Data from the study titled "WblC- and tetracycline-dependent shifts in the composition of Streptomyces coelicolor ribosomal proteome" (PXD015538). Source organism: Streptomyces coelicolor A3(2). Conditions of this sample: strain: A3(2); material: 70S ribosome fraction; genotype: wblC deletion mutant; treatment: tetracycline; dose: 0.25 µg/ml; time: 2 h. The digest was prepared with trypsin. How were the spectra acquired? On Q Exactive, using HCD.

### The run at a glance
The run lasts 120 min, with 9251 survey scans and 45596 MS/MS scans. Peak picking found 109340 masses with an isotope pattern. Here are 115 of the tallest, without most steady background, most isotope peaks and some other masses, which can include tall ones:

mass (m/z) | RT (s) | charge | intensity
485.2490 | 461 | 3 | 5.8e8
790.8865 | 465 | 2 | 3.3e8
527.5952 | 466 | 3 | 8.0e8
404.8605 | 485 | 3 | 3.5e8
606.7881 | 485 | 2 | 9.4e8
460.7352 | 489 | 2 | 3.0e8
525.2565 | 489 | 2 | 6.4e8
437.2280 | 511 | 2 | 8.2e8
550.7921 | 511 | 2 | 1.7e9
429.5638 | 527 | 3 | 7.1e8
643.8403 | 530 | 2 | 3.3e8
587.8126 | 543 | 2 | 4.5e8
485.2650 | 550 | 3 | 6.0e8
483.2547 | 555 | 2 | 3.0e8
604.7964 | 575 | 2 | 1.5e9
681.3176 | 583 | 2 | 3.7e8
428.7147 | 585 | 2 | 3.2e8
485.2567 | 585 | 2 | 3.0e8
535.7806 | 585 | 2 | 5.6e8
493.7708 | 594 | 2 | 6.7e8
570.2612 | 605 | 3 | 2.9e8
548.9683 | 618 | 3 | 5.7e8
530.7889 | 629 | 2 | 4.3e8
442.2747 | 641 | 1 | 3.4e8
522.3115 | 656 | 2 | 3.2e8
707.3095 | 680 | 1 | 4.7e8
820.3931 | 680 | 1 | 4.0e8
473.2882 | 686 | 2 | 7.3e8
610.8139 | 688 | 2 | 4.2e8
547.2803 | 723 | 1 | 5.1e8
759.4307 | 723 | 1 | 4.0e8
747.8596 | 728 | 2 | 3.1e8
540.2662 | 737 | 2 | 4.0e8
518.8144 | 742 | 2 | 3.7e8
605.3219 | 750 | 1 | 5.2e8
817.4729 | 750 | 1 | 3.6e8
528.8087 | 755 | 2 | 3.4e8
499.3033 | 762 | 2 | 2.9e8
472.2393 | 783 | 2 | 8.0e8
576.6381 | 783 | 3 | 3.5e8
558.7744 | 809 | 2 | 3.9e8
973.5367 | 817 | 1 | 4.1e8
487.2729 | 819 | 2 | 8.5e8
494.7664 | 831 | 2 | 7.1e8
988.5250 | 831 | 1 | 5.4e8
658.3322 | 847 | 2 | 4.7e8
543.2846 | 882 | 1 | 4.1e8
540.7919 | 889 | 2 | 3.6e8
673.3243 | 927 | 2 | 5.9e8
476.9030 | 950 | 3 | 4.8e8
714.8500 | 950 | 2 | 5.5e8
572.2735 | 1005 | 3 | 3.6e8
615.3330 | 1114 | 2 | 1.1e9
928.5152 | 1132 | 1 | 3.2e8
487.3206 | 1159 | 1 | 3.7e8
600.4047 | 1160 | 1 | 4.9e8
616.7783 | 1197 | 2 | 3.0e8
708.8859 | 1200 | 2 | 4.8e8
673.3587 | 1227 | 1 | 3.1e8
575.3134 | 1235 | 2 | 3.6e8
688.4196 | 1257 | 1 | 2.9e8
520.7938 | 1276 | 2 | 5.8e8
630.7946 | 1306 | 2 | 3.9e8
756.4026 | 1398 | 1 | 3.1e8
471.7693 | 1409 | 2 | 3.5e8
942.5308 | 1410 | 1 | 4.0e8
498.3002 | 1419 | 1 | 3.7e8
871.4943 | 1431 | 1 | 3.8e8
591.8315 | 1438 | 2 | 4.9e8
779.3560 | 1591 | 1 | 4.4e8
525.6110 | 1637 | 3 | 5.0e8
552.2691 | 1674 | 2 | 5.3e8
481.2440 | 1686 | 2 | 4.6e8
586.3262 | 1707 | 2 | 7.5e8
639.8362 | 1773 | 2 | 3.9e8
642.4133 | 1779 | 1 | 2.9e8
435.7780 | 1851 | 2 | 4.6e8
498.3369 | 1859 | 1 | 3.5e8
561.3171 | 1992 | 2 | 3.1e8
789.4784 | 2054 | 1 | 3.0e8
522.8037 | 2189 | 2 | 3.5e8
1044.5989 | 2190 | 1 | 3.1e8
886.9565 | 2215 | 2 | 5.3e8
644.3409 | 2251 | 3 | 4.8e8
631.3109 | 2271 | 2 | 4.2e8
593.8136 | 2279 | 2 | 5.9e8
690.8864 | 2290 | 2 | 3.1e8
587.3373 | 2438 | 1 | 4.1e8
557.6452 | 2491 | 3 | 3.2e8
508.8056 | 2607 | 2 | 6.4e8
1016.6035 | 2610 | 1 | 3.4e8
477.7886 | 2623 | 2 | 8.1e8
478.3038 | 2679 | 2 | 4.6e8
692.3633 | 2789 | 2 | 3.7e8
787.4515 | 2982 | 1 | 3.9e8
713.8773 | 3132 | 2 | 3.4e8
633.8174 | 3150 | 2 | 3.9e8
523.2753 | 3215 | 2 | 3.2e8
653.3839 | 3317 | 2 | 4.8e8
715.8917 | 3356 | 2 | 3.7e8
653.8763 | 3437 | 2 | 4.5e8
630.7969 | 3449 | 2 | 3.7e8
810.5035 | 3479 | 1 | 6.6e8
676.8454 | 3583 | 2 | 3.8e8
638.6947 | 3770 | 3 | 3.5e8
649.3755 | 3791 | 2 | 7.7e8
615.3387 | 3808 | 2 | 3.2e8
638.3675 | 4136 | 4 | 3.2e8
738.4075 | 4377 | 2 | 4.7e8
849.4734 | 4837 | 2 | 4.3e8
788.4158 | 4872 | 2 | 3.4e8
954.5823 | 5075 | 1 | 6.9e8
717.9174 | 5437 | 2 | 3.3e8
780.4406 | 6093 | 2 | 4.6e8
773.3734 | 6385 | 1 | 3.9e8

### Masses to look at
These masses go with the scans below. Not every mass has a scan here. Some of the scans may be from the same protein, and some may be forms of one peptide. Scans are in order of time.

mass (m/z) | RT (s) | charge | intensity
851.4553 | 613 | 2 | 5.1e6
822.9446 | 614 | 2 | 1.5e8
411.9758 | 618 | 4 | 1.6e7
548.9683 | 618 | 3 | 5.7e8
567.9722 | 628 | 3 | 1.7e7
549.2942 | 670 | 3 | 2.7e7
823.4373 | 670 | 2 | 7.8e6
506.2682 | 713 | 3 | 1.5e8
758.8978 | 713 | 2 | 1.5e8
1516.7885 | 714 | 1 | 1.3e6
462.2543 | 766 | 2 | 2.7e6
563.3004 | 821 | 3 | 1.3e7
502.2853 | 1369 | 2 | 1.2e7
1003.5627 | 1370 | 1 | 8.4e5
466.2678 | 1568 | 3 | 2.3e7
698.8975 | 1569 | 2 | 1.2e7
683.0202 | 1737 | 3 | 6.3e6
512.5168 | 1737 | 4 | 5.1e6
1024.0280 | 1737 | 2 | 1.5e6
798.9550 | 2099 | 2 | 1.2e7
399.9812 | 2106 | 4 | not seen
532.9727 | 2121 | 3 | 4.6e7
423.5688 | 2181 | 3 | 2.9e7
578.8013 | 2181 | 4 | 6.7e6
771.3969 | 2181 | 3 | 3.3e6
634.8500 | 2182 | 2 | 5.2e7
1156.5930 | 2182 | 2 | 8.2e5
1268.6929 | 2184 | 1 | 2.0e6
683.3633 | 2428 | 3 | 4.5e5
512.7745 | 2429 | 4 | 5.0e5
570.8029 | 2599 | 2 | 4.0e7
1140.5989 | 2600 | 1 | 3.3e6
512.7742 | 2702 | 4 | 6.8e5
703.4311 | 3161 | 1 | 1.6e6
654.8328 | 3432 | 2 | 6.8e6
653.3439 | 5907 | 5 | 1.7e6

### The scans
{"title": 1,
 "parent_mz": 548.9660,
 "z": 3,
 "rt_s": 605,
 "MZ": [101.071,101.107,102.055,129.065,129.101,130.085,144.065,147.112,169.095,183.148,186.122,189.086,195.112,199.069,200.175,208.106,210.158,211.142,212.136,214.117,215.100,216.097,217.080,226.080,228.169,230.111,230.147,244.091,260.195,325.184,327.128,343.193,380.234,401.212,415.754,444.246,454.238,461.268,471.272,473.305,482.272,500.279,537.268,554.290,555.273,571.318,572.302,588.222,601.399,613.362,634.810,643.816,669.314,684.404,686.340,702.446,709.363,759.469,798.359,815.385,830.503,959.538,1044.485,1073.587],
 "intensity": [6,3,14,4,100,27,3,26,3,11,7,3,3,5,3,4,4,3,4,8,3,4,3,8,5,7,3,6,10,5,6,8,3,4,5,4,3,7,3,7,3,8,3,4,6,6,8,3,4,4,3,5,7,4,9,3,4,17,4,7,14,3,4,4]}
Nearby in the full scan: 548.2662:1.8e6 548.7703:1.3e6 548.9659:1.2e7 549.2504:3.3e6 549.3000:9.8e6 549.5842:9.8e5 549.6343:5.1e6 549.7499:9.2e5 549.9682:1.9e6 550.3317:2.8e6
Match: KVDTQNEAGTKNVIK - 0.99
Protein: Small ribosomal subunit protein uS19 (rpsS, Q9L0D6)
Assignments: 129.101 -> y1-H2O, 130.085 -> y1-NH3, 147.112 -> y1, 759.469 -> y7, 102.055 -> imm(E), 830.503 -> y8, 260.195 -> y2, 686.340 -> b6, 226.080 -> internal-NE-H2O, 214.117 -> internal-NV, 572.302 -> b5, 343.193 -> b3, 186.122 -> internal-NV-CO, 669.314 -> b6-NH3, 815.385 -> b7, 230.111 -> internal-TQ, 473.305 -> y4, 101.071 -> imm(Q), 244.091 -> internal-NE, 555.273 -> b5-NH3, 415.754 -> y8++, 643.816 -> b12++, 199.069 -> internal-DT-H2O, 228.169 -> b2, 325.184 -> b3-H2O, 1073.587 -> y10, 709.363 -> y13++, 212.136 -> internal-TK-H2O, 554.290 -> b5-H2O, 210.158 -> b2-H2O, 601.399 -> y5, 1044.485 -> b10, 444.246 -> b4, 798.359 -> b7-NH3, 401.212 -> internal-GTKN, 216.097 -> internal-NE-CO, 129.065 -> internal-AG, 230.147 -> internal-TK, 380.234 -> y7++, 217.080 -> internal-DT, 211.142 -> b2-NH3, 634.810 -> b12-H2O++, 959.538 -> y9, 200.175 -> a2, 101.107 -> a1, 702.446 -> y6, 189.086 -> internal-DT-CO, 215.100 -> internal-VD, 471.272 -> y9-H2O++

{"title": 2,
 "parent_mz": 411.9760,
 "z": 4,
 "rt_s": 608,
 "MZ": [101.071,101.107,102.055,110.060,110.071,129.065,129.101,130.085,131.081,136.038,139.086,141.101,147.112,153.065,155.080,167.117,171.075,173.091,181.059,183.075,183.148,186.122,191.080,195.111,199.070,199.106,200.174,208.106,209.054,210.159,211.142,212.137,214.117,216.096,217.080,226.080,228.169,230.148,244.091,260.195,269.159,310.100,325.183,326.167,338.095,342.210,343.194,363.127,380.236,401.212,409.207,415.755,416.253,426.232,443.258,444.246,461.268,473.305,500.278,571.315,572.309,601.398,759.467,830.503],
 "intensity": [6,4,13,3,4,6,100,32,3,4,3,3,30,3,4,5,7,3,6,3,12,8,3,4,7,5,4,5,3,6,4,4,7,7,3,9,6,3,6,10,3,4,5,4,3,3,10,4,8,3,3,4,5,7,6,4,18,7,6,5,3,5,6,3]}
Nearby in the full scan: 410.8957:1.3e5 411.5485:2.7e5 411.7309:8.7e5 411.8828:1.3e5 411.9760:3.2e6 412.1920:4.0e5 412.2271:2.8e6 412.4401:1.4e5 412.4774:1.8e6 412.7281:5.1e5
The same neutral mass as scan 1, in a different charge state and at about the same time. Recurring here: scan 1's y1, y2, y4, y5, y7, y7++, y8 and y8++.
Match: KVDTQNEAGTKNVIK - 0.99
Protein: Small ribosomal subunit protein uS19 (rpsS, Q9L0D6)
Assignments: 129.101 -> y1-H2O, 130.085 -> y1-NH3, 147.112 -> y1, 102.055 -> imm(E), 343.194 -> b3, 260.195 -> y2, 380.236 -> y7++, 426.232 -> b4-H2O, 473.305 -> y4, 101.071 -> imm(Q), 228.169 -> b2, 443.258 -> internal-TKNV, 759.467 -> y7, 210.159 -> b2-H2O, 325.183 -> b3-H2O, 601.398 -> y5, 326.167 -> b3-NH3, 415.755 -> y8++, 444.246 -> b4, 200.174 -> a2, 211.142 -> b2-NH3, 101.107 -> a1, 401.212 -> internal-GTKN, 830.503 -> y8, 342.210 -> internal-KNV

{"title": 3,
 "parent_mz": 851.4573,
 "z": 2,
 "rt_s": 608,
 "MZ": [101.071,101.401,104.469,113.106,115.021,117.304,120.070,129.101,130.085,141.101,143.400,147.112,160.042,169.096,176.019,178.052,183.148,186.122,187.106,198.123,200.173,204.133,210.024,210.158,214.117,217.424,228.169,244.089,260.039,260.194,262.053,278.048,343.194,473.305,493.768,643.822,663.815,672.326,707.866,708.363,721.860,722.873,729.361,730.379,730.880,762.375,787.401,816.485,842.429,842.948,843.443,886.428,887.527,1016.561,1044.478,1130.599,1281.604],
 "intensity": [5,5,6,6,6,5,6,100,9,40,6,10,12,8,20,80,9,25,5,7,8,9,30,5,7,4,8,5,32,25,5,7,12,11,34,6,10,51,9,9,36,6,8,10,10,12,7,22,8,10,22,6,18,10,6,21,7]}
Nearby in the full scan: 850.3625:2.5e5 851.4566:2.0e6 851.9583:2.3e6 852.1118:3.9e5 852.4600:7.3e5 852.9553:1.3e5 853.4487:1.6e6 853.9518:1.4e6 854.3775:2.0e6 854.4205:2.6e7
Compared with scan 1, this peptide measures about 57.02 Da heavier. Shared peaks include that scan's b2, b3, b10, y1, y2 and y4. Shifted by that mass, divided by the ion's charge: that scan's b12++ to 672.326, y7 to 816.485, y8 to 887.527, y9 to 1016.561, y10 to 1130.599.
Match: KVDTQNEAGTK(+57.02)NVIK - 0.90
Protein: Small ribosomal subunit protein uS19 (rpsS, Q9L0D6)
Assignments: 129.101 -> y1-H2O, 672.326 -> b12++, 721.860 -> b13++, 260.194 -> y2, 816.485 -> y7, 1130.599 -> y10, 887.527 -> y8, 343.194 -> b3, 473.305 -> y4, 147.112 -> y1, 842.948 -> precursor-NH3++, 663.815 -> b12-NH3++, 1016.561 -> y9, 130.085 -> y1-NH3, 200.173 -> a2, 729.361 -> y13-NH3++, 228.169 -> b2, 787.401 -> y14++, 1044.478 -> b10, 886.428 -> b8, 101.071 -> imm(Q), 210.158 -> b2-H2O

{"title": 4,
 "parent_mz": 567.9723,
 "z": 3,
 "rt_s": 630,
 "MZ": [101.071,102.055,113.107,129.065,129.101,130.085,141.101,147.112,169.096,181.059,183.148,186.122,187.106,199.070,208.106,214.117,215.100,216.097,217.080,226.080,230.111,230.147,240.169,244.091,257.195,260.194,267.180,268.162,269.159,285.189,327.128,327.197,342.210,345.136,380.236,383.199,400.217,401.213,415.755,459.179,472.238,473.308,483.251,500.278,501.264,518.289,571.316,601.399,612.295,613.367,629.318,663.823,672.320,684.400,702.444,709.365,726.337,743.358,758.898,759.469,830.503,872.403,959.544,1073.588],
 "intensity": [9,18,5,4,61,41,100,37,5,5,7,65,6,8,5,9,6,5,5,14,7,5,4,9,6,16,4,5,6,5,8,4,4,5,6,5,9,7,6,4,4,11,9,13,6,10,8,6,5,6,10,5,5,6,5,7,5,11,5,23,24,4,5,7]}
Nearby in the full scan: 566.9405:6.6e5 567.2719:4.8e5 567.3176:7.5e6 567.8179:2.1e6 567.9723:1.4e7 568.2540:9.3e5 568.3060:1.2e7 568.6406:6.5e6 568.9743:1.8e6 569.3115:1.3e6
The same neutral mass as scan 3, at another charge and at about the same time. A modification may sit on another residue here, which would move the fragments between the two sites. Shared peaks include that scan's b12++, y1, y2 and y4.
Match: (+57.02)-KVDTQNEAGTKNVIK - 0.75 / K(+57.02)VDTQNEAGTKNVIK - 0.15
The site of the modification is ambiguous.
Protein: Small ribosomal subunit protein uS19 (rpsS, Q9L0D6)
Assignments under the best match: 186.122 -> b1, 129.101 -> y1-H2O, 130.085 -> y1-NH3, 147.112 -> y1, 830.503 -> y8, 759.469 -> y7, 102.055 -> imm(E), 260.194 -> y2, 226.080 -> internal-NE-H2O, 743.358 -> b6, 473.308 -> y4, 629.318 -> b5, 400.217 -> b3, 214.117 -> internal-NV, 244.091 -> internal-NE, 101.071 -> imm(Q), 483.251 -> b4-H2O, 199.070 -> internal-DT-H2O, 327.128 -> internal-DTQ-H2O, 401.213 -> internal-GTKN, 1073.588 -> y10, 230.111 -> internal-TQ, 709.365 -> y13++, 257.195 -> a2, 380.236 -> y7++, 215.100 -> internal-VD, 601.399 -> y5, 187.106 -> internal-VD-CO, 415.755 -> y8++, 501.264 -> b4, 612.295 -> b5-NH3, 285.189 -> b2, 672.320 -> b12++, 217.080 -> internal-DT, 959.544 -> y9, 268.162 -> b2-NH3, 230.147 -> internal-TK, 345.136 -> internal-DTQ, 216.097 -> internal-NE-CO, 702.444 -> y6, 726.337 -> b6-NH3, 758.898 -> y14++, 129.065 -> internal-AG, 872.403 -> b7, 327.197 -> internal-NVI, 459.179 -> internal-DTQN, 342.210 -> internal-KNV, 267.180 -> b2-H2O

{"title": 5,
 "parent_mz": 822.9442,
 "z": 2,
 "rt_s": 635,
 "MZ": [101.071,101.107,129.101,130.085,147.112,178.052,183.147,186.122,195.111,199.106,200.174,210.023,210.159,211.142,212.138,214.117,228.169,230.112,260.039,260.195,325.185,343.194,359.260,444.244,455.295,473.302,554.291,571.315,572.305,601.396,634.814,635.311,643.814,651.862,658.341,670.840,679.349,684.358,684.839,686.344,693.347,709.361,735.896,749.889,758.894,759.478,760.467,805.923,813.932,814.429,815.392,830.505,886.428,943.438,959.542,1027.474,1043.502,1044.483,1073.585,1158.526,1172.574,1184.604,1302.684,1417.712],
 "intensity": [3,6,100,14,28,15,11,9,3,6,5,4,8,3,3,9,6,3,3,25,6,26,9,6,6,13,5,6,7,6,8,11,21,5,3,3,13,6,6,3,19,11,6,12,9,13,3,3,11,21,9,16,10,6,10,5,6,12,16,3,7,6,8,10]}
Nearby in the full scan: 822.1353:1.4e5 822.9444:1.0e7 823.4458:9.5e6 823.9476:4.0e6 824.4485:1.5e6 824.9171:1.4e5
The same neutral mass as scan 2, in a different charge state and at about the same time. Recurring here: scan 2's b2, b3, b4, y1, y2, y4, y5 and y8.
Match: KVDTQNEAGTKNVIK - 0.99
Protein: Small ribosomal subunit protein uS19 (rpsS, Q9L0D6)
Assignments: 129.101 -> y1-H2O, 147.112 -> y1, 343.194 -> b3, 260.195 -> y2, 814.429 -> precursor-NH3++, 643.814 -> b12++, 693.347 -> b13++, 830.505 -> y8, 1073.585 -> y10, 130.085 -> y1-NH3, 473.302 -> y4, 749.889 -> b14++, 1044.483 -> b10, 813.932 -> precursor-H2O++, 709.361 -> y13++, 635.311 -> b12-NH3++, 959.542 -> y9, 886.428 -> b8, 1417.712 -> y13, 186.122 -> internal-NV-CO, 359.260 -> y3, 214.117 -> internal-NV, 758.894 -> y14++, 815.392 -> b7, 210.159 -> b2-H2O, 1302.684 -> y12, 634.814 -> b12-H2O++, 1172.574 -> b11, 572.305 -> b5, 1184.604 -> y11-NH3, 601.396 -> y5, 228.169 -> b2, 684.839 -> b13-NH3++, 943.438 -> b9, 444.244 -> b4, 101.107 -> a1, 455.295 -> y4-H2O, 325.185 -> b3-H2O, 1027.474 -> b10-NH3, 200.174 -> a2, 554.291 -> b5-H2O, 211.142 -> b2-NH3, 101.071 -> imm(Q), 658.341 -> a6, 686.344 -> b6, 230.112 -> internal-TQ

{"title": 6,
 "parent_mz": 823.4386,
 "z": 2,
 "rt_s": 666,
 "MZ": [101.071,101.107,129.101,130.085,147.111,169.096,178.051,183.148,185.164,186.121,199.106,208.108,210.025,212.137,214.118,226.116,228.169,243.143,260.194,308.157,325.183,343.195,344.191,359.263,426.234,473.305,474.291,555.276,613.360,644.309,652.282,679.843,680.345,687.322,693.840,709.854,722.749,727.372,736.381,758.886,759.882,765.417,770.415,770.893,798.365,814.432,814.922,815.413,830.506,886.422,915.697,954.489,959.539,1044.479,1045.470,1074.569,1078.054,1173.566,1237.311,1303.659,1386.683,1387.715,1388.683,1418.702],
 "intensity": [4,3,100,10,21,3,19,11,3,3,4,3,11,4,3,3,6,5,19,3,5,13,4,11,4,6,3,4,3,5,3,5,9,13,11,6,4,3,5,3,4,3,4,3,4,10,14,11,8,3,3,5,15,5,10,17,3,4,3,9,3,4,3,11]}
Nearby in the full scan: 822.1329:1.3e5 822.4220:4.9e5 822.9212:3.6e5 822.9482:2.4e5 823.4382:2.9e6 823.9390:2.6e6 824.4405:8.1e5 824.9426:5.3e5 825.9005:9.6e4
Compared with scan 1, this peptide measures about 0.99 Da heavier. Recurring here: scan 1's b2, b3, y1, y2, y4, y8 and y9. Shifted by that mass, divided by the ion's charge: scan 1's b6 to 687.322, b10 to 1045.470, b12++ to 644.309, y10 to 1074.569, y13++ to 709.854.
Match: KVDTQN(+0.98)EAGTKNVIK - 0.99
Protein: Small ribosomal subunit protein uS19 (rpsS, Q9L0D6)
Assignments: 129.101 -> y1-H2O, 147.111 -> y1, 260.194 -> y2, 1074.569 -> y10, 959.539 -> y9, 814.922 -> precursor-NH3++, 343.195 -> b3, 687.322 -> b6, 359.263 -> y3, 693.840 -> b13++, 1418.702 -> y13, 130.085 -> y1-NH3, 1045.470 -> b10, 814.432 -> precursor-H2O++, 1303.659 -> y12, 830.506 -> y8, 709.854 -> y13++, 228.169 -> b2, 473.305 -> y4, 325.183 -> b3-H2O, 644.309 -> b12++, 243.143 -> internal-KN, 1173.566 -> b11, 555.276 -> b5-NH3, 101.071 -> imm(Q), 426.234 -> b4-H2O, 798.365 -> b7-H2O, 344.191 -> internal-TKN, 186.121 -> internal-NV-CO, 1386.683 -> b13, 101.107 -> a1, 214.118 -> internal-NV

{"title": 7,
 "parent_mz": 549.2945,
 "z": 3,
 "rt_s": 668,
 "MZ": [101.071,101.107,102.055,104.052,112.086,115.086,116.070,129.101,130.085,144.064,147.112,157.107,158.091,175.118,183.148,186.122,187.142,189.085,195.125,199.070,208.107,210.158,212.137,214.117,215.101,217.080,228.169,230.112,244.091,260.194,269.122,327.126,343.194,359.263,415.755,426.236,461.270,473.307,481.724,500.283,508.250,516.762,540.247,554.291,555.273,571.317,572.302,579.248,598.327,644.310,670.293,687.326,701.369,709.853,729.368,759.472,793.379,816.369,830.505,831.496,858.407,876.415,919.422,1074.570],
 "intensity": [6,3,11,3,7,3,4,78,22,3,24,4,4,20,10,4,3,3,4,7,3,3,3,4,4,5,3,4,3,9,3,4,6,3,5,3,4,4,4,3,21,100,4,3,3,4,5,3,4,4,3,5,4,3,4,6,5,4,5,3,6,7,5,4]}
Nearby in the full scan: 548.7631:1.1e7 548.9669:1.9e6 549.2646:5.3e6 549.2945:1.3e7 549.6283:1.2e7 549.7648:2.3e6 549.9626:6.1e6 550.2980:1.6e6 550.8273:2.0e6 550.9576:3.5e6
Same neutral mass as scan 6, in a different charge state and at about the same time. The peaks in common include that scan's b12++, y1, y2, y3, y4, y8, y10 and y13++.
Match: KVDTQN(+0.98)EAGTKNVIK - 0.99
Protein: Small ribosomal subunit protein uS19 (rpsS, Q9L0D6)
Assignments: 129.101 -> y1-H2O, 147.112 -> y1, 130.085 -> y1-NH3, 102.055 -> imm(E), 260.194 -> y2, 759.472 -> y7, 343.194 -> b3, 101.071 -> imm(Q), 572.302 -> b5, 687.326 -> b6, 830.505 -> y8, 415.755 -> y8++, 1074.570 -> y10, 644.310 -> b12++, 473.307 -> y4, 230.112 -> internal-AGT, 816.369 -> b7, 670.293 -> b6-NH3, 359.263 -> y3, 709.853 -> y13++, 555.273 -> b5-NH3, 101.107 -> a1, 210.158 -> b2-H2O, 426.236 -> b4-H2O, 554.291 -> b5-H2O, 228.169 -> b2

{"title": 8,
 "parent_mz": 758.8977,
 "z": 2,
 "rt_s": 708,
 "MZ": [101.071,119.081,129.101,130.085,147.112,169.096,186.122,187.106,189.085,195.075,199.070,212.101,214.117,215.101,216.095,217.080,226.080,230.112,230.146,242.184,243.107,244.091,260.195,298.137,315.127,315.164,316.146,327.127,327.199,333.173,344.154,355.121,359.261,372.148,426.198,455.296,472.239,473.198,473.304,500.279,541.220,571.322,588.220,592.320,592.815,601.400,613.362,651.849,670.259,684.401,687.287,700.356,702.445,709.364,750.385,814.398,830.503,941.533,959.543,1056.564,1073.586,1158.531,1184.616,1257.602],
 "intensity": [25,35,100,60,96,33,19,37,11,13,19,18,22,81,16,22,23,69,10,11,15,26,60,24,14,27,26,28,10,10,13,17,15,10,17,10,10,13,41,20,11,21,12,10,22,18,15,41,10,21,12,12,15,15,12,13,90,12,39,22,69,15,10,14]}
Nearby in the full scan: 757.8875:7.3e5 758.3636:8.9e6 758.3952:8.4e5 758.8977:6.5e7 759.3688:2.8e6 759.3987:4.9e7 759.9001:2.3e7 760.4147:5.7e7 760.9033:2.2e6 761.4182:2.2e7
Relative to scan 5, the neutral mass is about 128.09 Da lighter. Recurring here: that scan's y2, y3, y4, y5, y8, y9, y10 and y13++. Shifted by that mass: scan 5's b3 to 215.101 (b2 here), b4 to 316.146 (b3 here), b7 to 687.287 (b6 here).
Match: VDTQNEAGTKNVIK - 0.99
Protein: Small ribosomal subunit protein uS19 (rpsS, Q9L0D6)
Assignments: 129.101 -> y1-H2O, 147.112 -> y1, 830.503 -> y8, 215.101 -> b2, 230.112 -> internal-TQ, 1073.586 -> y10, 130.085 -> y1-NH3, 260.195 -> y2, 473.304 -> y4, 651.849 -> y12++, 959.543 -> y9, 187.106 -> a2, 316.146 -> b3, 244.091 -> internal-NE, 101.071 -> imm(Q), 298.137 -> b3-H2O, 226.080 -> internal-NE-H2O, 1056.564 -> y10-NH3, 592.815 -> y11-NH3++, 217.080 -> internal-DT, 214.117 -> internal-NV, 186.122 -> internal-NV-CO, 199.070 -> internal-DT-H2O, 212.101 -> internal-TQ-H2O, 601.400 -> y5, 426.198 -> b4-H2O, 216.095 -> internal-NE-CO, 702.445 -> y6, 1158.531 -> b11, 709.364 -> y13++, 359.261 -> y3, 243.107 -> internal-QN, 315.127 -> internal-NEA, 1257.602 -> b12, 344.154 -> internal-TQN, 473.198 -> internal-TQNE, 941.533 -> y9-H2O, 687.287 -> b6, 700.356 -> y13-H2O++, 750.385 -> precursor-NH3++, 541.220 -> b5-NH3, 189.085 -> internal-DT-CO, 242.184 -> y2-H2O, 327.199 -> internal-NVI, 372.148 -> internal-QNE, 592.320 -> y11-H2O++, 455.296 -> y4-H2O, 1184.616 -> y11-NH3, 670.259 -> b6-NH3

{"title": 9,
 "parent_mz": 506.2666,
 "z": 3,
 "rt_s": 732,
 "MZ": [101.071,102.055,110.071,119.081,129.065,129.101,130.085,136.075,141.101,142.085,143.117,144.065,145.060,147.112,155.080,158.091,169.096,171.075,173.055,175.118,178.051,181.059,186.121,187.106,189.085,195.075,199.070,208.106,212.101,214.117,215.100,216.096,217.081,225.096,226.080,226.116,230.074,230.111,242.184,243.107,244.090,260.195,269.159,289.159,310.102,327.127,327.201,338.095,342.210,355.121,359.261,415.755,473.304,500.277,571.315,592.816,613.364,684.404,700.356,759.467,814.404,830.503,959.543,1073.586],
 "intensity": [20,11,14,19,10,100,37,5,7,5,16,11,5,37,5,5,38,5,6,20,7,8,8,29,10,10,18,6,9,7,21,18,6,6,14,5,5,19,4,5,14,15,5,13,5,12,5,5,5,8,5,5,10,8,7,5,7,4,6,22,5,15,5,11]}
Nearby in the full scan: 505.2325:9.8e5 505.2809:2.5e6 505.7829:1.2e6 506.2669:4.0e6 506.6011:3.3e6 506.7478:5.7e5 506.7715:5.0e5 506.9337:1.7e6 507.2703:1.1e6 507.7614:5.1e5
Same neutral mass as scan 8, in a different charge state and at about the same time. Shared peaks include scan 8's b2, y1, y2, y3, y4, y8, y9 and y10.
Match: VDTQNEAGTKNVIK - 0.99
Protein: Small ribosomal subunit protein uS19 (rpsS, Q9L0D6)
Assignments: 129.101 -> y1-H2O, 130.085 -> y1-NH3, 147.112 -> y1, 187.106 -> a2, 759.467 -> y7, 215.100 -> b2, 101.071 -> imm(Q), 230.111 -> internal-AGT, 830.503 -> y8, 260.195 -> y2, 1073.586 -> y10, 102.055 -> imm(E), 473.304 -> y4, 212.101 -> internal-AGT-H2O, 700.356 -> y13-H2O++, 592.816 -> y11-NH3++, 327.201 -> internal-NVI, 959.543 -> y9, 415.755 -> y8++, 359.261 -> y3, 342.210 -> internal-KNV, 242.184 -> y2-H2O

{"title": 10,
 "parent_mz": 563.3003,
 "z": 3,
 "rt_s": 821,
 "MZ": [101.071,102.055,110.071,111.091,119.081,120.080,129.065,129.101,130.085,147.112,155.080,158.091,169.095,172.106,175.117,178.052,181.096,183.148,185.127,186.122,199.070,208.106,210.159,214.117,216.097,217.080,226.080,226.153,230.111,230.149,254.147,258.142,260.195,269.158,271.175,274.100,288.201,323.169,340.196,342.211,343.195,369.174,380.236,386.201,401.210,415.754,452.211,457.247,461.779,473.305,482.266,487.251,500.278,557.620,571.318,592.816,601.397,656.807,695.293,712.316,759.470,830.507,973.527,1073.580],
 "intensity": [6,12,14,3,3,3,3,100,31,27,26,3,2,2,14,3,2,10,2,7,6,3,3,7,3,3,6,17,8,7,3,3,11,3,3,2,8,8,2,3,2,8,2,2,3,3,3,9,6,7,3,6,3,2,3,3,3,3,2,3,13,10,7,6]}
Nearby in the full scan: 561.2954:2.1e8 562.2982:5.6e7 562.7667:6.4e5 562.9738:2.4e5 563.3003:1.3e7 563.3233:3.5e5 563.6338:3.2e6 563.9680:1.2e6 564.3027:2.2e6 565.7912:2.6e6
Against scan 3, this peptide measures about 14.02 Da lighter. Shared peaks include that scan's y1, y2 and y4.
Match: (+43.01)-KVDTQNEAGTKNVIK - 0.90
Protein: Small ribosomal subunit protein uS19 (rpsS, Q9L0D6)
Assignments: 129.101 -> y1-H2O, 130.085 -> y1-NH3, 147.112 -> y1, 759.470 -> y7, 102.055 -> imm(E), 260.195 -> y2, 830.507 -> y8, 369.174 -> b3-NH3, 230.111 -> internal-AGT, 473.305 -> y4, 1073.580 -> y10, 487.251 -> b4, 101.071 -> imm(Q), 601.397 -> y5, 254.147 -> b2-NH3, 271.175 -> b2, 401.210 -> internal-GTKN, 712.316 -> b6-NH3, 656.807 -> b12-NH3++, 592.816 -> y11-NH3++, 342.211 -> internal-KNV, 415.754 -> y8++, 386.201 -> b3, 172.106 -> b1, 380.236 -> y7++, 557.620 -> precursor-NH3+++

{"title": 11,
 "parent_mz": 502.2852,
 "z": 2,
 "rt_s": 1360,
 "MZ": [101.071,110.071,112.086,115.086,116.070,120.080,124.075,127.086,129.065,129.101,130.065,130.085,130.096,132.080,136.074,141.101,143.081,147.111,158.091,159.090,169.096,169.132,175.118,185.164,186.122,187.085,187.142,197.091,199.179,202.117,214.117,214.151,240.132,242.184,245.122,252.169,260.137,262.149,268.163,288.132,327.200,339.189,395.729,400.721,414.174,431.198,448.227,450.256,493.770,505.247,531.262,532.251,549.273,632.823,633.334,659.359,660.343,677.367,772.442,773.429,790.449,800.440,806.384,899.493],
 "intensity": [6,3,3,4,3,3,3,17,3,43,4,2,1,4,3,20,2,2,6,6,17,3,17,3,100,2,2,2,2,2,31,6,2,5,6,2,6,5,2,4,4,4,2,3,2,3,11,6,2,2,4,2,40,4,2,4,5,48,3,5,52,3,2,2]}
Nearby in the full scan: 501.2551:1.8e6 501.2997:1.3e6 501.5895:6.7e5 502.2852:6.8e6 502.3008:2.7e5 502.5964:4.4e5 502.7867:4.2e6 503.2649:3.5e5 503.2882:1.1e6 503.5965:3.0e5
Match: NVIKTWSR - 0.99
Protein: Small ribosomal subunit protein uS19 (rpsS, Q9L0D6)
Assignments: 186.122 -> a2, 790.449 -> y6, 677.367 -> y5, 549.273 -> y4, 214.117 -> b2, 175.118 -> y1, 448.227 -> y3, 159.090 -> imm(W), 158.091 -> y1-NH3, 245.122 -> y2-NH3, 260.137 -> internal-TW-CO, 660.343 -> y5-NH3, 262.149 -> y2, 242.184 -> internal-IK, 773.429 -> y6-NH3, 288.132 -> internal-TW, 531.262 -> y4-H2O, 327.200 -> b3, 659.359 -> y5-H2O, 339.189 -> y5++, 772.442 -> y6-H2O, 431.198 -> y3-NH3, 112.086 -> imm(R-NH3), 395.729 -> y6++, 197.091 -> b2-NH3, 532.251 -> y4-NH3, 493.770 -> precursor-NH3++

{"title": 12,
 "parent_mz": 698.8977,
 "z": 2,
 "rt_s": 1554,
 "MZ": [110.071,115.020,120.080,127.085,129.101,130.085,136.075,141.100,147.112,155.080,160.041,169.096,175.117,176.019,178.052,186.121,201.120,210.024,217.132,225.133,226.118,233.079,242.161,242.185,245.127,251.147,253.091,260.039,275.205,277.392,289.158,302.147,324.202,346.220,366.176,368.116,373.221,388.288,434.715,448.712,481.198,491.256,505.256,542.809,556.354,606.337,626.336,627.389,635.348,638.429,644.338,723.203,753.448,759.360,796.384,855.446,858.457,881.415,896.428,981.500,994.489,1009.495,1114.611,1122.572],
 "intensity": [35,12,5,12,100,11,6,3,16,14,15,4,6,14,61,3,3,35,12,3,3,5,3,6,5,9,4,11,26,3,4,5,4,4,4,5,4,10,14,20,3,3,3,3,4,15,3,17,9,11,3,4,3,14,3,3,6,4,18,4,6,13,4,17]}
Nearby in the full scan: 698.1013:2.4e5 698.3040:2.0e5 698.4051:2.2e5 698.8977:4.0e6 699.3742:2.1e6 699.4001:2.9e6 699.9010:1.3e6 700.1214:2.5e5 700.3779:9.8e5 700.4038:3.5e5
Match: KGPFVDDHLIKK - 0.99
Protein: Small ribosomal subunit protein uS19 (rpsS, Q9L0D6)
Assignments: 129.101 -> y1-H2O, 110.071 -> imm(H), 275.205 -> y2, 448.712 -> b8++, 896.428 -> b8, 1122.572 -> b10, 147.112 -> y1, 606.337 -> y10++, 759.360 -> b7, 1009.495 -> b9, 638.429 -> y5, 130.085 -> y1-NH3, 388.288 -> y3, 120.080 -> imm(F), 302.147 -> internal-GPF, 368.116 -> internal-DDH, 1114.611 -> y9, 366.176 -> internal-DHL, 981.500 -> a9, 169.096 -> b2-NH3, 481.198 -> internal-DDHL, 753.448 -> y6, 505.256 -> b9++, 186.121 -> b2, 644.338 -> b6

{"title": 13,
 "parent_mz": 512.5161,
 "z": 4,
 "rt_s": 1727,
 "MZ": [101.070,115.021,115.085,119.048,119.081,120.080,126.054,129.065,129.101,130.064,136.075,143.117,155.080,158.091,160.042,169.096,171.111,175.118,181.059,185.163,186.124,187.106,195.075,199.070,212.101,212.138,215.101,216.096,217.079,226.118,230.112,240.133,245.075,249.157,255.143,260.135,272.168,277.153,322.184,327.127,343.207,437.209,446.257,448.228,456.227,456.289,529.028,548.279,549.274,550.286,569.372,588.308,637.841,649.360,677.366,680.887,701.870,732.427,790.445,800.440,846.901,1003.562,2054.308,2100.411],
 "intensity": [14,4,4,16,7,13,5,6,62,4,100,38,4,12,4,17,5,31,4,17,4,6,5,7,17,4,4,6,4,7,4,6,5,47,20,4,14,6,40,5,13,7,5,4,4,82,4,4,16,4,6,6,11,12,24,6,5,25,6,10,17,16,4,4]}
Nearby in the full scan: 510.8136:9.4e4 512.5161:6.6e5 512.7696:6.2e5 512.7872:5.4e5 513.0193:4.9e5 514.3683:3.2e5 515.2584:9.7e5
Compared with scan 8, this peptide measures about 530.25 Da heavier. The peaks in common include that scan's b2. Moved by the same mass: scan 8's y1 to 677.366 (y5 here), y2 to 790.445 (y6 here), y4 to 1003.562 (y8 here).
Match: VDTQNEAGTKNVIKTWSR - 0.90
Protein: Small ribosomal subunit protein uS19 (rpsS, Q9L0D6)
Assignments: 175.118 -> y1, 677.366 -> y5, 549.274 -> y4, 1003.562 -> y8, 101.070 -> imm(Q), 158.091 -> y1-NH3, 680.887 -> y12++, 187.106 -> a2, 790.445 -> y6, 448.228 -> y3, 215.101 -> b2

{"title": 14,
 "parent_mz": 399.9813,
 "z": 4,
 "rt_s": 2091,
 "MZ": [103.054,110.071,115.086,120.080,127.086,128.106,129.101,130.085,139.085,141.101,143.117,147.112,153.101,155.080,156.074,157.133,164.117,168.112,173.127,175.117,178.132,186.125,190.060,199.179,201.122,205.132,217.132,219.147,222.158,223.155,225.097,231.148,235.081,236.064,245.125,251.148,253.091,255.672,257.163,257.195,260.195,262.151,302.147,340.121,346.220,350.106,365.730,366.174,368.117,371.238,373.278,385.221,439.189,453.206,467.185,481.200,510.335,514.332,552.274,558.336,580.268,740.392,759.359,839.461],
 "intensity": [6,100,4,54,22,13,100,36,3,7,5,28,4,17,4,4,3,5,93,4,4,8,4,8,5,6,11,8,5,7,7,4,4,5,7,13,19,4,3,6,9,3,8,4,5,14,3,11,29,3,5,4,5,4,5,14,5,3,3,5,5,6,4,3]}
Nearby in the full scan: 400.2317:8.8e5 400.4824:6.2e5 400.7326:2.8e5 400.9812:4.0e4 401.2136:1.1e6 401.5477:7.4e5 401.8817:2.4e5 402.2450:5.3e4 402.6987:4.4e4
Match: SLKKGPFVDDHLIK - 0.99
Protein: Small ribosomal subunit protein uS19 (rpsS, Q9L0D6)
Assignments: 129.101 -> y1-H2O, 110.071 -> imm(H), 173.127 -> a2, 120.080 -> imm(F), 130.085 -> y1-NH3, 368.117 -> internal-DDH, 147.112 -> y1, 127.086 -> internal-GP-CO, 253.091 -> internal-DH, 155.080 -> internal-GP, 481.200 -> internal-DDHL, 251.148 -> internal-HL, 217.132 -> internal-PF-CO, 366.174 -> internal-DHL, 260.195 -> y2, 302.147 -> internal-GPF, 223.155 -> internal-HL-CO, 245.125 -> internal-PF, 225.097 -> internal-DH-CO, 257.195 -> internal-KK, 740.392 -> y6, 373.278 -> y3, 467.185 -> internal-VDDH, 201.122 -> b2, 510.335 -> y4, 255.672 -> y4++, 839.461 -> y7, 514.332 -> b5

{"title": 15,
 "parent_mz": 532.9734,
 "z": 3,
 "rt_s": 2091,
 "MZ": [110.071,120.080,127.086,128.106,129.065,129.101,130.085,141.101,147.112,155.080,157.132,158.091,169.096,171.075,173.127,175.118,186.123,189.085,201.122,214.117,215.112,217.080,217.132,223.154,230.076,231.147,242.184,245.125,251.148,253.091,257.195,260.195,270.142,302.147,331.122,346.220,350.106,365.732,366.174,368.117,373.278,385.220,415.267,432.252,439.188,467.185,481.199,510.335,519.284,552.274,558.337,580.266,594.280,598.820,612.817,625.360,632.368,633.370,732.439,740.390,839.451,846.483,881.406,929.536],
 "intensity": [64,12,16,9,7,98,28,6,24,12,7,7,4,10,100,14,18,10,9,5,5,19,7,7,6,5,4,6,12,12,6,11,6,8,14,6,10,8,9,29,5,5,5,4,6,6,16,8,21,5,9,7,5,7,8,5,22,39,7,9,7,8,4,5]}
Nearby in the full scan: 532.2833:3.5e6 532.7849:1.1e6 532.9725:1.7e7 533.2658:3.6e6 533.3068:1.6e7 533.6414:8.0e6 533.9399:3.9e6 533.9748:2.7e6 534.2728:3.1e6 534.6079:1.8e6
Same neutral mass as scan 14, in a different charge state and at about the same time. Shared peaks include scan 14's b2, y1, y2, y3, y4, y6 and y7.
Match: SLKKGPFVDDHLIK - 0.99
Protein: Small ribosomal subunit protein uS19 (rpsS, Q9L0D6)
Assignments: 173.127 -> a2, 129.101 -> y1-H2O, 110.071 -> imm(H), 368.117 -> internal-DDH, 130.085 -> y1-NH3, 147.112 -> y1, 481.199 -> internal-DDHL, 120.080 -> imm(F), 260.195 -> y2, 740.390 -> y6, 201.122 -> b2, 366.174 -> internal-DHL, 612.817 -> b11++, 302.147 -> internal-GPF, 510.335 -> y4, 839.451 -> y7, 467.185 -> internal-VDDH, 625.360 -> y5, 373.278 -> y3, 242.184 -> y2-H2O

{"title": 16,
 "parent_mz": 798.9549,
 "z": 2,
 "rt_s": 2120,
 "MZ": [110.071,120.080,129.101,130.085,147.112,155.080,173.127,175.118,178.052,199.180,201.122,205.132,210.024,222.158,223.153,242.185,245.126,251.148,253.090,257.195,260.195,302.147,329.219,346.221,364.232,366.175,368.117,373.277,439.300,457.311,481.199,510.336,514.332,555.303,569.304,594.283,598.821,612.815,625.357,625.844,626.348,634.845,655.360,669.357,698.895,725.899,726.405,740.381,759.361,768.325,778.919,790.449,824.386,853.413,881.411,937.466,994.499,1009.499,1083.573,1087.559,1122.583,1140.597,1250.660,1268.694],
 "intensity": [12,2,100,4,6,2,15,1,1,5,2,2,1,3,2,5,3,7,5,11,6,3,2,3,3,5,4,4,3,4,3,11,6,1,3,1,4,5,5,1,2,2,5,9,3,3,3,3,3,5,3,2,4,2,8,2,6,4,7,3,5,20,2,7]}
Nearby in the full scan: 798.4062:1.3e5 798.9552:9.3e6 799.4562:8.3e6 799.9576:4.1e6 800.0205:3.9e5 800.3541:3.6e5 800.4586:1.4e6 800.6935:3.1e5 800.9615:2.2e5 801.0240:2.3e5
Same neutral mass as scan 14, at another charge and at about the same time. Recurring here: that scan's b2, b5, y1, y2, y3, y4 and y6.
Match: SLKKGPFVDDHLIK - 0.99
Protein: Small ribosomal subunit protein uS19 (rpsS, Q9L0D6)
Assignments: 129.101 -> y1-H2O, 1140.597 -> y10, 173.127 -> a2, 110.071 -> imm(H), 257.195 -> internal-KK, 510.336 -> y4, 669.357 -> b12++, 1083.573 -> y9, 251.148 -> internal-HL, 1268.694 -> y11, 260.195 -> y2, 147.112 -> y1, 514.332 -> b5, 1122.583 -> y10-H2O, 625.357 -> y5, 366.175 -> internal-DHL, 612.815 -> b11++, 253.090 -> internal-DH, 242.185 -> y2-H2O, 368.117 -> internal-DDH, 457.311 -> b4, 130.085 -> y1-NH3, 373.277 -> y3, 439.300 -> b4-H2O, 481.199 -> internal-DDHL, 726.405 -> b13++ 13C, 1087.559 -> b10, 725.899 -> b13++, 245.126 -> internal-PF, 302.147 -> internal-GPF, 364.232 -> internal-HLI, 740.381 -> y6, 698.895 -> y12++, 634.845 -> y11++, 201.122 -> b2, 120.080 -> imm(F), 223.153 -> internal-HL-CO, 790.449 -> precursor-NH3++, 155.080 -> internal-GP, 329.219 -> b3, 625.844 -> y11-H2O++

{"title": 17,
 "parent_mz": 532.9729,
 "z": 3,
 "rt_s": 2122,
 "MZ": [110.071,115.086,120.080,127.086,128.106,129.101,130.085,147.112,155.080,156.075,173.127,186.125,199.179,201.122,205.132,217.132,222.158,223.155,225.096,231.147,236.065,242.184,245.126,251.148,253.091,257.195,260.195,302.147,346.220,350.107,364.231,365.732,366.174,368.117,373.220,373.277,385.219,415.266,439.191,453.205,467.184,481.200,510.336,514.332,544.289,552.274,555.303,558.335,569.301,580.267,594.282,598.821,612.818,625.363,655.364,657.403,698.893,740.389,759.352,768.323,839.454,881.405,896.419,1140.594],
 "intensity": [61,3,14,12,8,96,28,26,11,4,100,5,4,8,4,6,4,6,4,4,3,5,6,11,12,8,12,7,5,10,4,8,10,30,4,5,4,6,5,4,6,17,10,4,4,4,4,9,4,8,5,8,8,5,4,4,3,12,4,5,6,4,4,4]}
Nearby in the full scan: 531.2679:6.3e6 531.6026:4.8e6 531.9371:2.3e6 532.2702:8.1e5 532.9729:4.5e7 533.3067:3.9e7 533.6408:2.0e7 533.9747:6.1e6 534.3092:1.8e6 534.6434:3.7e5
The same neutral mass as scan 14, at another charge. The peaks in common include scan 14's b2, b5, y1, y2, y3, y4, y6 and y7.
Match: SLKKGPFVDDHLIK - 0.99
Protein: Small ribosomal subunit protein uS19 (rpsS, Q9L0D6)
Assignments: 173.127 -> a2, 129.101 -> y1-H2O, 110.071 -> imm(H), 368.117 -> internal-DDH, 130.085 -> y1-NH3, 147.112 -> y1, 481.200 -> internal-DDHL, 120.080 -> imm(F), 253.091 -> internal-DH, 127.086 -> internal-GP-CO, 740.389 -> y6, 260.195 -> y2, 155.080 -> internal-GP, 251.148 -> internal-HL, 366.174 -> internal-DHL, 510.336 -> y4, 612.818 -> b11++, 257.195 -> internal-KK, 201.122 -> b2, 302.147 -> internal-GPF, 245.126 -> internal-PF, 217.132 -> internal-PF-CO, 223.155 -> internal-HL-CO, 839.454 -> y7, 467.184 -> internal-VDDH, 625.363 -> y5, 373.277 -> y3, 242.184 -> y2-H2O, 514.332 -> b5, 544.289 -> b10++, 1140.594 -> y10, 225.096 -> internal-DH-CO, 364.231 -> internal-HLI, 698.893 -> y12++

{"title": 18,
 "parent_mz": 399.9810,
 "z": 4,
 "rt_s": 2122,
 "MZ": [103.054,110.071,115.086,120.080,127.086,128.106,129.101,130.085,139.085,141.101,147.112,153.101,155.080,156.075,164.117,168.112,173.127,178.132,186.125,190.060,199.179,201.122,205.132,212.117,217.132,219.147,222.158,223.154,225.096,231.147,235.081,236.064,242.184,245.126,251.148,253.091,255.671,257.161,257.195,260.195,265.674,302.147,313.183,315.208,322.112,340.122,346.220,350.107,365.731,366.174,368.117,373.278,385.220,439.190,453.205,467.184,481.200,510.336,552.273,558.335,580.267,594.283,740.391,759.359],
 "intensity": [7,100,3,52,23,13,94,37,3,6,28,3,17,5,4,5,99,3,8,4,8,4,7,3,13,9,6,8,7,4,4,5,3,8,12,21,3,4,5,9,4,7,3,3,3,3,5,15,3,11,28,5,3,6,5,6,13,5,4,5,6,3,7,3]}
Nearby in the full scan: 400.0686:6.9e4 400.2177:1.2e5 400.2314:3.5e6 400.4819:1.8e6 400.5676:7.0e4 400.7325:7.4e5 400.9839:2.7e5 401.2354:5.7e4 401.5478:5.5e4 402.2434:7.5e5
Same neutral mass as scan 16, at another charge and at about the same time. Recurring here: scan 16's b2, y1, y2, y3, y4 and y6.
Match: SLKKGPFVDDHLIK - 0.99
Protein: Small ribosomal subunit protein uS19 (rpsS, Q9L0D6)
Assignments: 110.071 -> imm(H), 173.127 -> a2, 129.101 -> y1-H2O, 120.080 -> imm(F), 130.085 -> y1-NH3, 147.112 -> y1, 368.117 -> internal-DDH, 127.086 -> internal-GP-CO, 253.091 -> internal-DH, 155.080 -> internal-GP, 481.200 -> internal-DDHL, 217.132 -> internal-PF-CO, 251.148 -> internal-HL, 366.174 -> internal-DHL, 260.195 -> y2, 245.126 -> internal-PF, 223.154 -> internal-HL-CO, 225.096 -> internal-DH-CO, 302.147 -> internal-GPF, 740.391 -> y6, 467.184 -> internal-VDDH, 257.195 -> internal-KK, 373.278 -> y3, 510.336 -> y4, 201.122 -> b2, 313.183 -> y5++, 255.671 -> y4++, 242.184 -> y2-H2O

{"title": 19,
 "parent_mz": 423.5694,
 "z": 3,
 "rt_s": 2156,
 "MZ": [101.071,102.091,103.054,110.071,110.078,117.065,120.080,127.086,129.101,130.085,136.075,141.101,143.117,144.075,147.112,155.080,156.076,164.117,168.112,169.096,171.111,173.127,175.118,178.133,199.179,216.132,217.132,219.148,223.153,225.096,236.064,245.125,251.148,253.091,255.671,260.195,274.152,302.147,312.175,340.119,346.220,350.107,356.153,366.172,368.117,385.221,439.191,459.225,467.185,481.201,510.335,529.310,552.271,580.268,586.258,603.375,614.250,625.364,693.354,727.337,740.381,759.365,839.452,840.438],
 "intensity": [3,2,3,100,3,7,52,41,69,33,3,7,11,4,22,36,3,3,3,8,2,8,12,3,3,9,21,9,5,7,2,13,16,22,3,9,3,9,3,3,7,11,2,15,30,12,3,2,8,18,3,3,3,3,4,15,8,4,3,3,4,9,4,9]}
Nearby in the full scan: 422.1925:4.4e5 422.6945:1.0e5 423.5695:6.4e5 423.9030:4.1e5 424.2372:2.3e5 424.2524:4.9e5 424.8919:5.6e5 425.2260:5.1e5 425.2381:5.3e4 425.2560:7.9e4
Compared with scan 12, the neutral mass is about 128.09 Da lighter. The peaks in common include scan 12's b7 and y1. Shifted by that mass: scan 12's y3 to 260.195 (y2 here), y5 to 510.335 (y4 here), y6 to 625.364 (y5 here).
Match: KGPFVDDHLIK - 0.99
Protein: Small ribosomal subunit protein uS19 (rpsS, Q9L0D6)
Assignments: 110.071 -> imm(H), 129.101 -> y1-H2O, 120.080 -> imm(F), 130.085 -> y1-NH3, 368.117 -> internal-DDH, 147.112 -> y1, 481.201 -> internal-DDHL, 366.172 -> internal-DHL, 260.195 -> y2, 302.147 -> internal-GPF, 759.365 -> b7, 169.096 -> b2-NH3, 467.185 -> internal-VDDH, 740.381 -> y6, 839.452 -> y7, 625.364 -> y5, 255.671 -> y4++, 510.335 -> y4, 529.310 -> b5, 168.112 -> b2-H2O

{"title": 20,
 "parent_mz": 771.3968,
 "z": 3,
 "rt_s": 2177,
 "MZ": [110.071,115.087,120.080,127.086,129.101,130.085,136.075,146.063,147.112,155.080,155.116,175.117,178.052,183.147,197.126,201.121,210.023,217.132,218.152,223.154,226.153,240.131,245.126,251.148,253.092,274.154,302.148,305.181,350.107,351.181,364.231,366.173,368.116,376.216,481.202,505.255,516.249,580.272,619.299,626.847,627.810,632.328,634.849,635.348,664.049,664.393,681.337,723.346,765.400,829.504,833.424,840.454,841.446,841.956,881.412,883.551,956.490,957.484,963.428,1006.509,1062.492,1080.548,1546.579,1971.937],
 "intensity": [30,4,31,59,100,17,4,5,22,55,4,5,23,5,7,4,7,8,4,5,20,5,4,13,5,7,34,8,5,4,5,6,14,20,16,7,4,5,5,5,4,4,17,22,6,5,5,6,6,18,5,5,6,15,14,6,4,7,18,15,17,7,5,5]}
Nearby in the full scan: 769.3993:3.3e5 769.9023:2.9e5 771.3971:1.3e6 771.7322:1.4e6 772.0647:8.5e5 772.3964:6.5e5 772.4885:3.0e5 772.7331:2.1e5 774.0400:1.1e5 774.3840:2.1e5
Match: GPFVDDHLIKKVDTQNEAGTK - 0.99
Protein: Small ribosomal subunit protein uS19 (rpsS, Q9L0D6)
Assignments: 129.101 -> y1-H2O, 127.086 -> a2, 155.080 -> b2, 302.148 -> b3, 120.080 -> imm(F), 110.071 -> imm(H), 147.112 -> y1, 376.216 -> y4, 963.428 -> y9, 130.085 -> y1-NH3, 1062.492 -> y10, 481.202 -> internal-DDHL, 368.116 -> internal-DDH, 881.412 -> b8, 251.148 -> internal-HL, 217.132 -> internal-PF-CO, 305.181 -> y3, 274.154 -> a3, 505.255 -> y5, 765.400 -> precursor-H2O+++, 366.173 -> internal-DHL, 841.446 -> y15++, 223.154 -> internal-HL-CO, 253.092 -> internal-DH, 364.231 -> internal-HLI, 619.299 -> y6, 956.490 -> y17++, 516.249 -> b5, 245.126 -> internal-PF

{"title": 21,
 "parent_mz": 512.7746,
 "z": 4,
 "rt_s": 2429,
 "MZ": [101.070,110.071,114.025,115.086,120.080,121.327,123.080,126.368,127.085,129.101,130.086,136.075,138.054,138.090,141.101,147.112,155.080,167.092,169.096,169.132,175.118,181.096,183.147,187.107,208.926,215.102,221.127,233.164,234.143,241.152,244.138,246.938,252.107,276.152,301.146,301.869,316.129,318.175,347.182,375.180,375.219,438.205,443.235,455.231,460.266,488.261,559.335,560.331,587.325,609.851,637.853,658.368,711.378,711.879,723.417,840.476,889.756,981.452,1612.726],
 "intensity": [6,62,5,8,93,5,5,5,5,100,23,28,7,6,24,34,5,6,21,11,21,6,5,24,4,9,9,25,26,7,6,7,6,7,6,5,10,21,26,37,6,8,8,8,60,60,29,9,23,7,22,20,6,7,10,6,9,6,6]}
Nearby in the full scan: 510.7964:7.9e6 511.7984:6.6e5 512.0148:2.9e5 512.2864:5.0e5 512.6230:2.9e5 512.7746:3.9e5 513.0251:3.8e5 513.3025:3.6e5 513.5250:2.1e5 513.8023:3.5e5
Match: RSMIVPAM(+15.99)LGHTIAVHNGK - 0.90
Protein: Small ribosomal subunit protein uS19 (rpsS, Q9L0D6)
Assignments: 129.101 -> y1-H2O, 110.071 -> imm(H), 488.261 -> b4, 460.266 -> a4, 375.180 -> b3, 147.112 -> y1, 559.335 -> a5, 347.182 -> a3, 187.107 -> y2-NH3, 130.086 -> y1-NH3, 587.325 -> b5, 318.175 -> y3, 316.129 -> internal-PAM(+15.99), 455.231 -> y4, 438.205 -> y4-NH3, 301.146 -> y3-NH3, 244.138 -> b2

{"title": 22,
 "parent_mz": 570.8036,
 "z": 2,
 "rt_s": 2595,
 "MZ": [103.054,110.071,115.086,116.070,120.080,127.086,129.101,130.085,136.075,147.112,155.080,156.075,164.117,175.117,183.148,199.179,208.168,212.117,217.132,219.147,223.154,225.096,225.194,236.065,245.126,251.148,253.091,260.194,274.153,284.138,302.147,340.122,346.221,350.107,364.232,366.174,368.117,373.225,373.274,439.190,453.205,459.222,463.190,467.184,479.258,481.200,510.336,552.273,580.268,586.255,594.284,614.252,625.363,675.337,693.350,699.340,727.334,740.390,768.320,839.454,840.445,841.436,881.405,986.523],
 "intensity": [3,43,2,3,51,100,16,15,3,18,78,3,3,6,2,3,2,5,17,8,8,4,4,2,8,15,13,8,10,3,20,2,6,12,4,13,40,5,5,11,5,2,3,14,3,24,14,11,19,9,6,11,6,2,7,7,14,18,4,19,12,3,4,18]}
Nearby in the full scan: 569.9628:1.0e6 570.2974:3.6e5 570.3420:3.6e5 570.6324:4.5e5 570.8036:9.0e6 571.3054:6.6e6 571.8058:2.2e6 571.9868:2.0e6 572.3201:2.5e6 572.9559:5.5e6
Relative to scan 19, this peptide measures about 128.09 Da lighter. The peaks in common include scan 19's y1, y2, y4, y5, y6 and y7.
Match: GPFVDDHLIK - 0.99
Protein: Small ribosomal subunit protein uS19 (rpsS, Q9L0D6)
Assignments: 127.086 -> a2, 155.080 -> b2, 120.080 -> imm(F), 110.071 -> imm(H), 368.117 -> internal-DDH, 481.200 -> internal-DDHL, 302.147 -> b3, 839.454 -> y7, 986.523 -> y8, 147.112 -> y1, 740.390 -> y6, 217.132 -> internal-PF-CO, 129.101 -> y1-H2O, 130.085 -> y1-NH3, 251.148 -> internal-HL, 467.184 -> internal-VDDH, 510.336 -> y4, 253.091 -> internal-DH, 366.174 -> internal-DHL, 274.153 -> a3, 260.194 -> y2, 245.126 -> internal-PF, 223.154 -> internal-HL-CO, 625.363 -> y5, 373.274 -> y3, 364.232 -> internal-HLI, 881.405 -> b8, 225.096 -> internal-DH-CO, 768.320 -> b7, 284.138 -> b3-H2O, 479.258 -> internal-DHLI, 459.222 -> internal-PFVD

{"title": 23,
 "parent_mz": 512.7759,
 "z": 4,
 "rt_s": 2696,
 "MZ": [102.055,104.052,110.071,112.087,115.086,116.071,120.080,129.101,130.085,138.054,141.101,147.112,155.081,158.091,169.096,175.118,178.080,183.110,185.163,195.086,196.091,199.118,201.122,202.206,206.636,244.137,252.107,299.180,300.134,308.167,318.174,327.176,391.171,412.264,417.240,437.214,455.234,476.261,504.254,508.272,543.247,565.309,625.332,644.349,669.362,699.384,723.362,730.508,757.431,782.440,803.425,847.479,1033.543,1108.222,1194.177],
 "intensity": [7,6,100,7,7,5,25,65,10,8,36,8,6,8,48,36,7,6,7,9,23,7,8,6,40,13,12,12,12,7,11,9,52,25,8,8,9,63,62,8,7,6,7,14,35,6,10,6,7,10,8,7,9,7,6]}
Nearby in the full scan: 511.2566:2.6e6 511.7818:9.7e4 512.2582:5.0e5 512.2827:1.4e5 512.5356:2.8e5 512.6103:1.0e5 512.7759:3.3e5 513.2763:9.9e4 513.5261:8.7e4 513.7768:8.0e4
The same precursor as scan 21, but 4 min later. A modification may sit on another residue here, which would move the fragments between the two sites. Recurring here: that scan's b2, y1, y3 and y4.
Match: RSM(+15.99)IVPAMLGHTIAVHNGK - 0.90
Protein: Small ribosomal subunit protein uS19 (rpsS, Q9L0D6)
Assignments: 110.071 -> imm(H), 129.101 -> y1-H2O, 476.261 -> a4, 504.254 -> b4, 391.171 -> b3, 196.091 -> b3++, 244.137 -> b2, 300.134 -> internal-PAM, 318.174 -> y3, 130.085 -> y1-NH3, 1033.543 -> y10, 327.176 -> b3-CH4SO, 455.234 -> y4, 147.112 -> y1, 508.272 -> b9++, 308.167 -> internal-LGH, 625.332 -> y6, 112.087 -> imm(R-NH3), 565.309 -> y11-NH3++, 104.052 -> imm(M)

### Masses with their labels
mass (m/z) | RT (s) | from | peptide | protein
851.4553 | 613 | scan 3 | KVDTQNEAGTK(+57.02)NVIK | rpsS
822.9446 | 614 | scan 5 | KVDTQNEAGTKNVIK | rpsS
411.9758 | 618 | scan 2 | KVDTQNEAGTKNVIK | rpsS
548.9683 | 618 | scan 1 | KVDTQNEAGTKNVIK | rpsS
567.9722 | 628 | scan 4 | (+57.02)-KVDTQNEAGTKNVIK (site uncertain) | rpsS
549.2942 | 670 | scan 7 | KVDTQN(+0.98)EAGTKNVIK | rpsS
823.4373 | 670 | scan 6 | KVDTQN(+0.98)EAGTKNVIK | rpsS
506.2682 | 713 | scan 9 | VDTQNEAGTKNVIK | rpsS
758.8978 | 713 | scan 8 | VDTQNEAGTKNVIK | rpsS
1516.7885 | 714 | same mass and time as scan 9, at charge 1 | VDTQNEAGTKNVIK | rpsS
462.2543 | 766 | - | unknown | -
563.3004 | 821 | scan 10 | (+43.01)-KVDTQNEAGTKNVIK | rpsS
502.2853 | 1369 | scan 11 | NVIKTWSR | rpsS
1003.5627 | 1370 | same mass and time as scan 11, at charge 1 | NVIKTWSR | rpsS
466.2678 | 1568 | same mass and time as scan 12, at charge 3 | KGPFVDDHLIKK | rpsS
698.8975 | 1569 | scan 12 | KGPFVDDHLIKK | rpsS
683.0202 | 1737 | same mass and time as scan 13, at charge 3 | VDTQNEAGTKNVIKTWSR | rpsS
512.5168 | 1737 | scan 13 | VDTQNEAGTKNVIKTWSR | rpsS
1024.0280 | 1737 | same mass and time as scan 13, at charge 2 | VDTQNEAGTKNVIKTWSR | rpsS
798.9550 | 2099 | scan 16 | SLKKGPFVDDHLIK | rpsS
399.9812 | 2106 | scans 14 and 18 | SLKKGPFVDDHLIK | rpsS
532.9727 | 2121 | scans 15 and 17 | SLKKGPFVDDHLIK | rpsS
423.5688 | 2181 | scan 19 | KGPFVDDHLIK | rpsS
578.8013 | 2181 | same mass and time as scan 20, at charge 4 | GPFVDDHLIKKVDTQNEAGTK | rpsS
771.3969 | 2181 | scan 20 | GPFVDDHLIKKVDTQNEAGTK | rpsS
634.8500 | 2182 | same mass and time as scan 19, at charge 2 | KGPFVDDHLIK | rpsS
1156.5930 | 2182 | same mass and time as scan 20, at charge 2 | GPFVDDHLIKKVDTQNEAGTK | rpsS
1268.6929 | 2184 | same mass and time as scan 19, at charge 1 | KGPFVDDHLIK | rpsS
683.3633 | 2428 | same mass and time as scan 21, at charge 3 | RSMIVPAM(+15.99)LGHTIAVHNGK | rpsS
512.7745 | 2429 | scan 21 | RSMIVPAM(+15.99)LGHTIAVHNGK | rpsS
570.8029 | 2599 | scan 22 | GPFVDDHLIK | rpsS
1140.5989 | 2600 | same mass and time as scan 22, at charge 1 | GPFVDDHLIK | rpsS
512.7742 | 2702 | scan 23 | RSM(+15.99)IVPAMLGHTIAVHNGK | rpsS
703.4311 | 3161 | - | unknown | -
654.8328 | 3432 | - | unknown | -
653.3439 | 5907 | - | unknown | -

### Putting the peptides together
- Scans 1, 2, 3, 4, 5, 6, 7, 8, 9, 10, 11, 12, 13, 14, 15, 16, 17, 18, 19, 20, 21, 22 and 23: 10 peptides of Small ribosomal subunit protein uS19 (rpsS, Q9L0D6). These scans cover residues 4-55 of its 93 residues.